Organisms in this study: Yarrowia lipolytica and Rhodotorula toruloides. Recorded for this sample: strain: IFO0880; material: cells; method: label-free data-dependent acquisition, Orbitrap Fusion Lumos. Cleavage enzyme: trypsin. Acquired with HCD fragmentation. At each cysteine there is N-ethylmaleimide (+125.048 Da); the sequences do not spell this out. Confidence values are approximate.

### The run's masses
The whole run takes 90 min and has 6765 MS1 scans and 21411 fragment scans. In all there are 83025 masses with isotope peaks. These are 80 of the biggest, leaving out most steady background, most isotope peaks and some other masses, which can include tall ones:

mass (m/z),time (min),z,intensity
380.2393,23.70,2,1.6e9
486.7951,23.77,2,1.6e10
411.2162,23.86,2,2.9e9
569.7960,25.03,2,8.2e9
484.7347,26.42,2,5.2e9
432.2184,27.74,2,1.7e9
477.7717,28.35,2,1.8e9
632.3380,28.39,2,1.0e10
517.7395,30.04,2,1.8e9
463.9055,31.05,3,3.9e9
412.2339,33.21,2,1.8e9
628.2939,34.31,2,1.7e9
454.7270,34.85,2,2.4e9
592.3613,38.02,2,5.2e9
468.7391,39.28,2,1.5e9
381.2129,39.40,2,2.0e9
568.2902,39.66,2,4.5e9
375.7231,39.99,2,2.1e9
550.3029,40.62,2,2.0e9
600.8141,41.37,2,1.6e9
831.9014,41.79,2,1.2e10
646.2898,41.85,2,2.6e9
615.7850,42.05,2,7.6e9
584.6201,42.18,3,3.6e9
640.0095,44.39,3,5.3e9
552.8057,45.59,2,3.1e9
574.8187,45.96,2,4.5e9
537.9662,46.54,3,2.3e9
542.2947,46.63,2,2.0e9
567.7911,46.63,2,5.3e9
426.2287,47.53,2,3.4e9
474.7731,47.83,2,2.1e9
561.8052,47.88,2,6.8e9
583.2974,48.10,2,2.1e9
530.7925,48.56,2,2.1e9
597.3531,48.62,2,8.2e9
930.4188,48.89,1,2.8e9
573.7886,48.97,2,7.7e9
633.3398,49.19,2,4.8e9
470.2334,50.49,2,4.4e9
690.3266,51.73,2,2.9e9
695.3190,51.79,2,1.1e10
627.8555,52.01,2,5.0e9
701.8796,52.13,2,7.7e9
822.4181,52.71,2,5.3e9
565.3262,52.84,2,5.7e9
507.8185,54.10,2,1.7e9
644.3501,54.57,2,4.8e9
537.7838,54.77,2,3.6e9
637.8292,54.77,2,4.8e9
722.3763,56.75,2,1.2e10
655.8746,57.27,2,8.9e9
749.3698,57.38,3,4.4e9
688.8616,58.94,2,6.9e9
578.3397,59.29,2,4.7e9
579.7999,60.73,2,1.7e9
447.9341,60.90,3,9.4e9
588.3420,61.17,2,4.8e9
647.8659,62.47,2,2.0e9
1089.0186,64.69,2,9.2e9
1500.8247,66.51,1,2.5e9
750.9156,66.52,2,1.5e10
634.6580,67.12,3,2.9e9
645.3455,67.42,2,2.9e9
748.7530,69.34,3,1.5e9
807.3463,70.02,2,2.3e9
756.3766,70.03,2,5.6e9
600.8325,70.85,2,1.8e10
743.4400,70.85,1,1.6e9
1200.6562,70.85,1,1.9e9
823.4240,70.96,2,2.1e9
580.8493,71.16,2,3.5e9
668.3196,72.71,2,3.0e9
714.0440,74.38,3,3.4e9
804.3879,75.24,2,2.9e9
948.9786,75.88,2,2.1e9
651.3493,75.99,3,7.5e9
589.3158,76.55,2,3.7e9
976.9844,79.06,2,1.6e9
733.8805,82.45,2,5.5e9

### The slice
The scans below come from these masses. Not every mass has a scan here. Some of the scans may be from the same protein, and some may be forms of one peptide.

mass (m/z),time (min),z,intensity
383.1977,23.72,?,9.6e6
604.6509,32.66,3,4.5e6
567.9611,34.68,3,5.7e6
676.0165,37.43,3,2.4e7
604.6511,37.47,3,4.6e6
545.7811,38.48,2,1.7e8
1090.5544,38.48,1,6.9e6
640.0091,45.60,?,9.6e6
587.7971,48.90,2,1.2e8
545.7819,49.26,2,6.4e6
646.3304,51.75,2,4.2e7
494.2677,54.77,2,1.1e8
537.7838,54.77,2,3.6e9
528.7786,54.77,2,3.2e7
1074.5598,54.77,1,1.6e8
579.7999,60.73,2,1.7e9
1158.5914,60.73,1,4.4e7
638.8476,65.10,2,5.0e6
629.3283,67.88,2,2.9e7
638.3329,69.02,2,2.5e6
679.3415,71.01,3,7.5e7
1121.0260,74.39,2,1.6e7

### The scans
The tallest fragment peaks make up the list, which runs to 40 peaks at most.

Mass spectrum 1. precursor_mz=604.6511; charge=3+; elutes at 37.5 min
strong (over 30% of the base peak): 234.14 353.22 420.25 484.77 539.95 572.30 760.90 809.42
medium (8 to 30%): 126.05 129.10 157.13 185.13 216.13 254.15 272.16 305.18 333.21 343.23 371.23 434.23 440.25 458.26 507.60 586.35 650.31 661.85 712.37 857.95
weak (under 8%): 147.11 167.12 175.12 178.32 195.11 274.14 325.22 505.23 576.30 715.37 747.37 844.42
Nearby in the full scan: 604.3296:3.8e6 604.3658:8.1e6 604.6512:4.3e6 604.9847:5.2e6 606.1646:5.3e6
Labelled peaks:
175.12	y1
484.77	y9^2
661.85	y13^2
712.37	y14^2
760.90	y15^2
507.60	y15^3
809.42	y16^2
539.95	y16^3
857.95	y17^2
572.30	y17^3
195.11	b2
715.37	b8
844.42	b9
576.30	y11-17^2
167.12	a2
Plausible peptides: {"PPPPTGPAEPRPGEGISR": "90%"}
From: BY PROTMAP: gi|342319617|gb|EGU11564.1| putative Cyclin binding protein [Rhodotorula glutinis ATCC 204091] (FGENESH: predicted gene_6.109, A0A0K3CJJ1)

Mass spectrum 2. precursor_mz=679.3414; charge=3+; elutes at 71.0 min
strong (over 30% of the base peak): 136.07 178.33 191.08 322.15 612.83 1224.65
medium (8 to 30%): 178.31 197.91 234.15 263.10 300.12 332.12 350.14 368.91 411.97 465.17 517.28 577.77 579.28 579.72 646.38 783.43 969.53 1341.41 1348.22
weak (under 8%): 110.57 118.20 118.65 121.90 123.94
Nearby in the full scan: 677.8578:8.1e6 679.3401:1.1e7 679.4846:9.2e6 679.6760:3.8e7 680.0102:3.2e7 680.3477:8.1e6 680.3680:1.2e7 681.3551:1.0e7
Labelled peaks:
234.15	y2
646.38	y6
783.43	y7
969.53	y9
1224.65	y12
612.83	y12^2
465.17	b3
322.15	a2
263.10	int. DF
136.07	immonium Y
Plausible peptides: {"YWDFSIPSASVHPTTISK": "90%"}
From: RHTO0S16e00430g1_1 (RHTO0S_16e00430g, A0A061BJI0)

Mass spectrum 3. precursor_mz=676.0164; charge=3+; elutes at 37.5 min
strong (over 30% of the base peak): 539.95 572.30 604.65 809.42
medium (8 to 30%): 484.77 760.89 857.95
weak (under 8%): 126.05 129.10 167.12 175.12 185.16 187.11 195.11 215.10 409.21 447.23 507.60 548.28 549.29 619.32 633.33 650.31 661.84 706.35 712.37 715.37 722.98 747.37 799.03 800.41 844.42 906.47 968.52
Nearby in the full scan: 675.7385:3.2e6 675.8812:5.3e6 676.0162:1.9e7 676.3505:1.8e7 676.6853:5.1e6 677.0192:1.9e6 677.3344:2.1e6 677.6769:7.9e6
Relative to scan 1, the neutral mass is about 214.10 Da heavier. Shared peaks include scan 1's y1, y9^2, y13^2, y14^2, y15^2, y16^2, y17^2 and y17^3. Moved by the same mass: that scan's b2 to 409.21 (b4 here).
Labelled peaks:
175.12	y1
715.37	y7
968.52	y9
484.77	y9^2
549.29	y10^2
633.33	y12^2
661.84	y13^2
712.37	y14^2
760.89	y15^2
809.42	y16^2
857.95	y17^2
572.30	y17^3
906.47	y18^2
604.65	y18^3
215.10	b2
409.21	b4
800.41	y16-18^2
187.11	a2
Plausible peptides: {"VDPPPPTGPAEPRPGEGISR": "99%"}
From: BY PROTMAP: gi|342319617|gb|EGU11564.1| putative Cyclin binding protein [Rhodotorula glutinis ATCC 204091] (FGENESH: predicted gene_6.109, A0A0K3CJJ1)

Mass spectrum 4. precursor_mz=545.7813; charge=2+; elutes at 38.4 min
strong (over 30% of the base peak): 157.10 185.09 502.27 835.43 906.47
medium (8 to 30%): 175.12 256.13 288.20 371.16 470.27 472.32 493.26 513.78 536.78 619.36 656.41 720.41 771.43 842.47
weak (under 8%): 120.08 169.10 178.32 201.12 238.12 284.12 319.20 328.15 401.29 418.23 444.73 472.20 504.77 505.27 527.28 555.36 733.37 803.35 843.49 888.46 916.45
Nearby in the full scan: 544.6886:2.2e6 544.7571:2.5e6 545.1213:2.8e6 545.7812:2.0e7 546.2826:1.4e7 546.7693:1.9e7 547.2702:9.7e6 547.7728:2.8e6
Labelled peaks:
175.12	y1
288.20	y2
401.29	y3
472.32	y4
619.36	y5
720.41	y6
835.43	y7
906.47	y8
502.27	y9^2
185.09	b2
256.13	b3
371.16	b4
472.20	b5
803.35	b8
916.45	b9
555.36	y5-64
656.41	y6-64
771.43	y7-64
842.47	y8-64
888.46	y8-18
444.73	y8-18^2
470.27	y9-64^2
493.26	y9-18^2
238.12	b3-18
157.10	a2
513.78	precursor-64^2
536.78	precursor-18^2
169.10	int. PA
284.12	int. PAD
Plausible peptides: {"SPADTM[+15.9949]AILR": "99%"}
From: Phosphomannomutase (RHTO0S_01e17150g, A0A061ANC2)

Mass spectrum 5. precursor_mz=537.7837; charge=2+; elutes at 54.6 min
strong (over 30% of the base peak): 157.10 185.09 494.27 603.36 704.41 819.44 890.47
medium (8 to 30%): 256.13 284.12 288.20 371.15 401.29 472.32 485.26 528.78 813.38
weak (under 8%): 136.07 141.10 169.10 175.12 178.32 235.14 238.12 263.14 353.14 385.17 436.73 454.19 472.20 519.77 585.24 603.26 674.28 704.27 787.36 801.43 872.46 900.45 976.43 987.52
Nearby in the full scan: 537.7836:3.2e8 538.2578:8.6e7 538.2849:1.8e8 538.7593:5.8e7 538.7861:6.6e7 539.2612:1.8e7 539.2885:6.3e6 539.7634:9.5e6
Compared with scan 4, this peptide measures about 16.00 Da lighter. The peaks in common include scan 4's b2, b3, b4, b5, y1, y2, y3 and y4. Moved by the same mass: scan 4's b8 to 787.36, b9 to 900.45, y5 to 603.36, y6 to 704.41, y7 to 819.44.
Labelled peaks:
175.12	y1
288.20	y2
401.29	y3
472.32	y4
603.36	y5
704.41	y6
819.44	y7
890.47	y8
987.52	y9
494.27	y9^2
185.09	b2
256.13	b3
371.15	b4
472.20	b5
674.28	b7
787.36	b8
900.45	b9
801.43	y7-18
872.46	y8-18
436.73	y8-18^2
485.26	y9-18^2
238.12	b3-18
353.14	b4-18
454.19	b5-18
585.24	b6-18
157.10	a2
528.78	precursor-18^2
141.10	int. PA-28
169.10	int. PA
284.12	int. PAD
385.17	int. PADT
Plausible peptides: {"SPADTMAILR": "99%"}
From: Phosphomannomutase (RHTO0S_01e17150g, A0A061ANC2)

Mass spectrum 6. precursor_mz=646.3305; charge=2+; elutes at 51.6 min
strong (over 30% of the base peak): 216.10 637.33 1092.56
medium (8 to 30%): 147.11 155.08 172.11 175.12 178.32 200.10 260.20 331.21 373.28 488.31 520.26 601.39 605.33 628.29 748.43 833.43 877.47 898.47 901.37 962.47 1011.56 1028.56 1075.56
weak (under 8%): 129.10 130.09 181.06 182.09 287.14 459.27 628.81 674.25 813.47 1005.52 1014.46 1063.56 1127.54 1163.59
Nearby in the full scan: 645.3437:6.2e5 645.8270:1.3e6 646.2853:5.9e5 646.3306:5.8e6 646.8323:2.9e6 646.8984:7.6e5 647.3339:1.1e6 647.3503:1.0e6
Labelled peaks:
147.11	y1
260.20	y2
373.28	y3
488.31	y4
601.39	y5
748.43	y6
877.47	y7
1005.52	y8
1092.56	y9
1163.59	y10
200.10	b2
287.14	b3
129.10	y1-18
130.09	y1-17
813.47	y7-64
1028.56	y9-64
182.09	b2-18
674.25	b6-17
901.37	b8-18
1014.46	b9-18
1127.54	b10-18
172.11	a2
637.33	precursor-18^2
216.10	int. SQ
Plausible peptides: {"QASQEM[+15.9949]LDLLK": "99%"}
From: Phosphomannomutase (RHTO0S_01e17150g, A0A061ANC2)

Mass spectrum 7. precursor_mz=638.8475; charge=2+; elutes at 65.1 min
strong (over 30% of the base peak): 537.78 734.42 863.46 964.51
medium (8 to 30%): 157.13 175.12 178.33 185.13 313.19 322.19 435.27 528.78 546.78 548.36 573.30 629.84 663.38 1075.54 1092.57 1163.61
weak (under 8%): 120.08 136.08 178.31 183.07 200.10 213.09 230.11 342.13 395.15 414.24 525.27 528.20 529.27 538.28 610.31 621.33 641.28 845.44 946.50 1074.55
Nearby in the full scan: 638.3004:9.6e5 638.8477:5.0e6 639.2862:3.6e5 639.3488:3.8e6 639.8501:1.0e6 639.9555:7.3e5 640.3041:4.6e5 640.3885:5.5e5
Labelled peaks:
175.12	y1
322.19	y2
435.27	y3
548.36	y4
663.38	y5
734.42	y6
863.46	y7
964.51	y8
1092.57	y9
546.78	y9^2
1163.61	y10
185.13	b2
313.19	b3
414.24	b4
946.50	y8-18
1074.55	y9-18
1075.54	y9-17
537.78	y9-18^2
538.28	y9-17^2
573.30	y10-18^2
525.27	b5-18
157.13	a2
629.84	precursor-18^2
200.10	int. AQ
230.11	int. QT
120.08	immonium F
Plausible peptides: {"LAQTEADLLFR": "99%"}
From: Nucleolar complex-associated protein 3 (FGENESH: predicted gene_1.709, A0A0K3C7P2)

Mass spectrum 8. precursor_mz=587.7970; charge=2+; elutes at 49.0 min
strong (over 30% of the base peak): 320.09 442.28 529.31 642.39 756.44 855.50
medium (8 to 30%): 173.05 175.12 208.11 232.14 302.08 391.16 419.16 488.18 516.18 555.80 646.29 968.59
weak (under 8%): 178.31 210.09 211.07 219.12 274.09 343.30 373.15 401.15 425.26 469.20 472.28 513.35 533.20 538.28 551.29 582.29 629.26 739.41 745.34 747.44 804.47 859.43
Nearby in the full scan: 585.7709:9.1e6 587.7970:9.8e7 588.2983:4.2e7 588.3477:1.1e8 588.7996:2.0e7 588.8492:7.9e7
Labelled peaks:
175.12	y1
232.14	y2
442.28	y4
529.31	y5
642.39	y6
756.44	y7
855.50	y8
173.05	b2
320.09	b3
419.16	b4
533.20	b5
646.29	b6
739.41	y7-17
302.08	b3-18
401.15	b4-18
469.20	b5-64
516.18	b5-17
582.29	b6-64
629.26	b6-17
391.16	a4
555.80	precursor-64^2
Plausible peptides: {"N[+0.9840]GM[+15.9949]VNISPIGR": "98%"}
From: Phosphomannomutase (RHTO0S_01e17150g, A0A061ANC2)

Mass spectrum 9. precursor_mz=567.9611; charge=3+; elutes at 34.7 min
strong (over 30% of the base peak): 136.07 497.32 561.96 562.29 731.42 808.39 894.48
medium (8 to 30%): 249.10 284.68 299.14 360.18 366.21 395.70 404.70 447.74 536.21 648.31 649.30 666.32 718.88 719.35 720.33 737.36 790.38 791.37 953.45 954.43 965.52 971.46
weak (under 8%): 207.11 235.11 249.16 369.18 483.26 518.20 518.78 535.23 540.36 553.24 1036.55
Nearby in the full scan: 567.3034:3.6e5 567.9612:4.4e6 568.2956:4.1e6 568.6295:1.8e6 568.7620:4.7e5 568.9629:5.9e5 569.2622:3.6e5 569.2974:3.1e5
Labelled peaks:
497.32	y4
249.16	y4^2
284.68	y5^2
731.42	y6
366.21	y6^2
894.48	y7
447.74	y7^2
965.52	y8
483.26	y8^2
1036.55	y9
518.78	y9^2
718.88	y13^2
553.24	b5
666.32	b6
737.36	b7
369.18	b7^2
808.39	b8
404.70	b8^2
971.46	b9
249.10	b2-17
535.23	b5-18
536.21	b5-17
648.31	b6-18
649.30	b6-17
719.35	b7-18
720.33	b7-17
360.18	b7-18^2
790.38	b8-18
791.37	b8-17
395.70	b8-18^2
953.45	b9-18
954.43	b9-17
561.96	precursor-18^3
562.29	precursor-17^3
207.11	int. AY-28
235.11	int. AY
136.07	immonium Y
Plausible peptides: {"QHESALAAYYAPRPK": "99%"}
From: FGENESH: predicted gene_3.436 protein (FGENESH: predicted gene_3.436, A0A0K3C8Q9)

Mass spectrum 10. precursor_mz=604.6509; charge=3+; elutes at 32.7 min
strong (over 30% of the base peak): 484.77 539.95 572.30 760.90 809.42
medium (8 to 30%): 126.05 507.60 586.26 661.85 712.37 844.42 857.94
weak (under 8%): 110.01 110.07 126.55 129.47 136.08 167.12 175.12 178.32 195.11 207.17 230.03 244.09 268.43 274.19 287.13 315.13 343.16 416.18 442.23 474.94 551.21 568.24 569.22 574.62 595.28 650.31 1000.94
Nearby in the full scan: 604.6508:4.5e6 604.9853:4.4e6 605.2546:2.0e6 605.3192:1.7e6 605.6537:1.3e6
The same precursor as scan 1, but 5 min earlier. Recurring here: scan 1's y13^2, y14^2, y15^2, y15^3, y16^2, y16^3, y17^2 and y17^3.
Labelled peaks:
175.12	y1
484.77	y9^2
661.85	y13^2
712.37	y14^2
760.90	y15^2
507.60	y15^3
809.42	y16^2
539.95	y16^3
857.94	y17^2
572.30	y17^3
195.11	b2
844.42	b9
167.12	a2
244.09	int. GEG
Plausible peptides: {"PPPPTGPAEPRPGEGISR": "90%"}
From: BY PROTMAP: gi|342319617|gb|EGU11564.1| putative Cyclin binding protein [Rhodotorula glutinis ATCC 204091] (FGENESH: predicted gene_6.109, A0A0K3CJJ1)

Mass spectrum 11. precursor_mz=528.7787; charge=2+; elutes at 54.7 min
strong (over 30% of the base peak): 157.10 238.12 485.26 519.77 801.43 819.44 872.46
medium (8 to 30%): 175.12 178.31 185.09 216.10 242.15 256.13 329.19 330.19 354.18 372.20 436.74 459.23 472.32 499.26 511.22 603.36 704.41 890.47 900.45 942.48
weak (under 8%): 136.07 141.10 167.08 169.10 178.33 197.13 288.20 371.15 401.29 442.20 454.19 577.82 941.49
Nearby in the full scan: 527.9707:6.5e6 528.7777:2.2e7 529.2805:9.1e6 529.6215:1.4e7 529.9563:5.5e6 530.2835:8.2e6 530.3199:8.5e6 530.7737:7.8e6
Compared with scan 5, the neutral mass is about 18.01 Da lighter. Recurring here: that scan's b2, b3, y1, y2, y3, y4, y5 and y6. Moved by the same mass, divided by the ion's charge: that scan's b5 to 454.19, y7 to 801.43, y8 to 872.46, y9^2 to 485.26.
Labelled peaks:
175.12	y1
288.20	y2
401.29	y3
472.32	y4
603.36	y5
704.41	y6
801.43	y7
872.46	y8
436.74	y8^2
485.26	y9^2
185.09	b2
256.13	b3
454.19	b5
167.08	b2-18
238.12	b3-18
157.10	a2
519.77	precursor-18^2
141.10	int. PA-28
169.10	int. PA
Plausible peptides: {"SPAD[-18.0106]TMAILR": "85%", "other": "15%"}
From: Phosphomannomutase (RHTO0S_01e17150g, A0A061ANC2)

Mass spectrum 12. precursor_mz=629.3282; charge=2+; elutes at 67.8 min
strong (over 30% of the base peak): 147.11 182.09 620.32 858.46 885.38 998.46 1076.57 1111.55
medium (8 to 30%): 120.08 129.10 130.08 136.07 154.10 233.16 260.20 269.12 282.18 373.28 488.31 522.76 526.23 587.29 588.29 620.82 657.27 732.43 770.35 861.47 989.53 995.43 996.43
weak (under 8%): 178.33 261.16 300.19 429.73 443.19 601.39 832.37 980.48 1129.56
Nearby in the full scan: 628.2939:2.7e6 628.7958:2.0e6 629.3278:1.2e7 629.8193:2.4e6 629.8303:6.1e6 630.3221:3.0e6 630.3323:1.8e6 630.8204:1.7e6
Labelled peaks: none made
Plausible peptides: no confident match

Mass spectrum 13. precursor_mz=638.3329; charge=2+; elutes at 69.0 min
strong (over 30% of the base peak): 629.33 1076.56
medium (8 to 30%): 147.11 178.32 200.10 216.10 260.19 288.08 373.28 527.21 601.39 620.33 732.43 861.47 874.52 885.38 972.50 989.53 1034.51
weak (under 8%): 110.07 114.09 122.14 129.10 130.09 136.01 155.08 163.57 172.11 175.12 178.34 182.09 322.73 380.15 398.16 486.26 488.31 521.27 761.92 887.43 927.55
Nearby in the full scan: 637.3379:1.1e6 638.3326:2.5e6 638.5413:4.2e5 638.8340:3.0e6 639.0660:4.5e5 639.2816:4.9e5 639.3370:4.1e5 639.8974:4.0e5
Against scan 6, this peptide measures about 16.00 Da lighter. The peaks in common include that scan's b2, y1, y2, y3, y4 and y5. Moved by the same mass: that scan's y6 to 732.43, y7 to 861.47, y8 to 989.53, y9 to 1076.56.
Labelled peaks:
147.11	y1
260.19	y2
373.28	y3
488.31	y4
601.39	y5
732.43	y6
861.47	y7
989.53	y8
1076.56	y9
200.10	b2
129.10	y1-18
130.09	y1-17
972.50	y8-17
486.26	y8-18^2
182.09	b2-18
398.16	b4-17
527.21	b5-17
885.38	b8-18
172.11	a2
629.33	precursor-18^2
216.10	int. SQ
Plausible peptides: {"QASQEMLDLLK": "99%"}
From: Phosphomannomutase (RHTO0S_01e17150g, A0A061ANC2)

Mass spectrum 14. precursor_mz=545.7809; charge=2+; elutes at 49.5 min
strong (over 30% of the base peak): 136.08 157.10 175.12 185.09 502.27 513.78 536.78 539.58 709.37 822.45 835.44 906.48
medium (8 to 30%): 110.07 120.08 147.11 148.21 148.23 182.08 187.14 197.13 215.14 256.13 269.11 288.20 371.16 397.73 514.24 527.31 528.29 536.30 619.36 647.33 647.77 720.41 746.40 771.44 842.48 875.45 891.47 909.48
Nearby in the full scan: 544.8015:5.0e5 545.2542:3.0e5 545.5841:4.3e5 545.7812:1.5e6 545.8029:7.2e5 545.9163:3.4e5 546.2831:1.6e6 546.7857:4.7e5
The same precursor as scan 4, but 11 min later. Shared peaks include scan 4's b4, y1, y2, y5, y6, y7, y8 and y9^2.
Labelled peaks:
175.12	y1
288.20	y2
619.36	y5
720.41	y6
835.44	y7
906.48	y8
502.27	y9^2
185.09	b2
256.13	b3
371.16	b4
771.44	y7-64
842.48	y8-64
157.10	a2
513.78	precursor-64^2
536.78	precursor-18^2
Plausible peptides: {"SPADTM[+15.9949]AILR": "99%"}
From: Phosphomannomutase (RHTO0S_01e17150g, A0A061ANC2)

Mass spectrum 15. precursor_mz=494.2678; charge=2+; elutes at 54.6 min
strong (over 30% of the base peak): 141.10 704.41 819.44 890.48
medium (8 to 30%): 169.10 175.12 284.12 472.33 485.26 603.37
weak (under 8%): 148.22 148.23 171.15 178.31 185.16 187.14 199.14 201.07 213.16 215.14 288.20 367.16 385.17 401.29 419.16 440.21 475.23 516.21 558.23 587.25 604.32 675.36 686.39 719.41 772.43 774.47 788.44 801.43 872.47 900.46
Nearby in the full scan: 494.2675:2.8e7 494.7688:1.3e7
Against scan 5, this peptide measures about 87.03 Da lighter. The two peak together, so the shorter may have broken off the longer in the ion source. Shared peaks include that scan's y1, y2, y3, y4, y5, y6, y7 and y8. Shifted by that mass: scan 5's b3 to 169.10 (b2 here), b4 to 284.12 (b3 here), b5 to 385.17 (b4 here), b7 to 587.25 (b6 here).
Labelled peaks:
175.12	y1
288.20	y2
401.29	y3
472.33	y4
603.37	y5
704.41	y6
819.44	y7
890.48	y8
169.10	b2
284.12	b3
385.17	b4
516.21	b5
587.25	b6
801.43	y7-18
872.47	y8-18
367.16	b4-18
141.10	a2
485.26	precursor-18^2
419.16	int. ADTM
Plausible peptides: {"PADTMAILR": "99%"}
From: Phosphomannomutase (RHTO0S_01e17150g, A0A061ANC2)

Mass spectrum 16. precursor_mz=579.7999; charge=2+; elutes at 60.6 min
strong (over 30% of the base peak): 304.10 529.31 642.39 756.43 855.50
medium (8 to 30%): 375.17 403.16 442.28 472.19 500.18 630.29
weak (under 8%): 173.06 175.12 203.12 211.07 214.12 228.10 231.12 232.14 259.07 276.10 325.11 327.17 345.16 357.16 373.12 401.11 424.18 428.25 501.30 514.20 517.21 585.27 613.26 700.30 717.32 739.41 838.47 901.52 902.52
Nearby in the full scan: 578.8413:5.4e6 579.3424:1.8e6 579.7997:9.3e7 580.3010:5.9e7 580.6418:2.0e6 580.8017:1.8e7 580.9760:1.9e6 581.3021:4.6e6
Against scan 8, the neutral mass is about 15.99 Da lighter. The peaks in common include that scan's b2, y1, y2, y4, y5, y6, y7 and y8. Shifted by that mass: that scan's b3 to 304.10, b4 to 403.16, b5 to 517.21, b6 to 630.29.
Labelled peaks:
175.12	y1
232.14	y2
442.28	y4
529.31	y5
642.39	y6
756.43	y7
855.50	y8
428.25	y8^2
173.06	b2
304.10	b3
403.16	b4
517.21	b5
630.29	b6
717.32	b7
739.41	y7-17
838.47	y8-17
500.18	b5-17
613.26	b6-17
700.30	b7-17
276.10	a3
375.17	a4
203.12	int. MV-28
214.12	int. VN
231.12	int. MV
345.16	int. MVN
Plausible peptides: {"N[+0.9840]GMVNISPIGR": "95%"}
From: Phosphomannomutase (RHTO0S_01e17150g, A0A061ANC2)

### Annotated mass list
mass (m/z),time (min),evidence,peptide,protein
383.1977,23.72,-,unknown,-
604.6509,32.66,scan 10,PPPPTGPAEPRPGEGISR,BY PROTMAP: gi|342319617|gb|EGU11564.1| putative Cyclin binding protein [Rhodotorula glutinis ATCC 204091] (A0A0K3CJJ1)
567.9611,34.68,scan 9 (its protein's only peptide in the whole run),QHESALAAYYAPRPK,FGENESH: predicted gene_3.436 protein (A0A0K3C8Q9) (rests on one peptide)
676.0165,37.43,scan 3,VDPPPPTGPAEPRPGEGISR,BY PROTMAP: gi|342319617|gb|EGU11564.1| putative Cyclin binding protein [Rhodotorula glutinis ATCC 204091] (A0A0K3CJJ1)
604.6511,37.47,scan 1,PPPPTGPAEPRPGEGISR,BY PROTMAP: gi|342319617|gb|EGU11564.1| putative Cyclin binding protein [Rhodotorula glutinis ATCC 204091] (A0A0K3CJJ1)
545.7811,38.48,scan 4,SPADTM[+15.9949]AILR,Phosphomannomutase (A0A061ANC2)
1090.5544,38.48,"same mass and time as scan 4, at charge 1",SPADTM[+15.9949]AILR,Phosphomannomutase (A0A061ANC2)
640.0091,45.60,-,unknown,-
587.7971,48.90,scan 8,N[+0.9840]GM[+15.9949]VNISPIGR,Phosphomannomutase (A0A061ANC2)
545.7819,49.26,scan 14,SPADTM[+15.9949]AILR,Phosphomannomutase (A0A061ANC2)
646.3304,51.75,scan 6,QASQEM[+15.9949]LDLLK,Phosphomannomutase (A0A061ANC2)
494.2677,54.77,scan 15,PADTMAILR,Phosphomannomutase (A0A061ANC2)
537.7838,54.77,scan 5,SPADTMAILR,Phosphomannomutase (A0A061ANC2)
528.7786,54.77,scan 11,SPAD[-18.0106]TMAILR,Phosphomannomutase (A0A061ANC2)
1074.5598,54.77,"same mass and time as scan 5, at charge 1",SPADTMAILR,Phosphomannomutase (A0A061ANC2)
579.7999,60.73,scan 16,N[+0.9840]GMVNISPIGR,Phosphomannomutase (A0A061ANC2)
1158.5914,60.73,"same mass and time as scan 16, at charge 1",N[+0.9840]GMVNISPIGR,Phosphomannomutase (A0A061ANC2)
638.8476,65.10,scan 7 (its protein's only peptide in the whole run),LAQTEADLLFR,Nucleolar complex-associated protein 3 (A0A0K3C7P2) (rests on one peptide)
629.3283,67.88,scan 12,unknown,-
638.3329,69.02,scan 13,QASQEMLDLLK,Phosphomannomutase (A0A061ANC2)
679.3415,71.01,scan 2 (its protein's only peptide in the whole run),YWDFSIPSASVHPTTISK,RHTO0S16e00430g1_1 (A0A061BJI0) (rests on one peptide)
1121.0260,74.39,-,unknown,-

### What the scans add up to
- Scans 1, 3 and 10: 2 peptides of BY PROTMAP: gi|342319617|gb|EGU11564.1| putative Cyclin binding protein [Rhodotorula glutinis ATCC 204091] (FGENESH: predicted gene_6.109, A0A0K3CJJ1). These scans cover residues 698-717 of its 2193 residues.
- Scans 4, 5, 6, 8, 11, 13, 14, 15 and 16: 4 peptides of Phosphomannomutase (RHTO0S_01e17150g, A0A061ANC2). These scans cover residues 33-43, 137-147 and 246-255 of its 260 residues.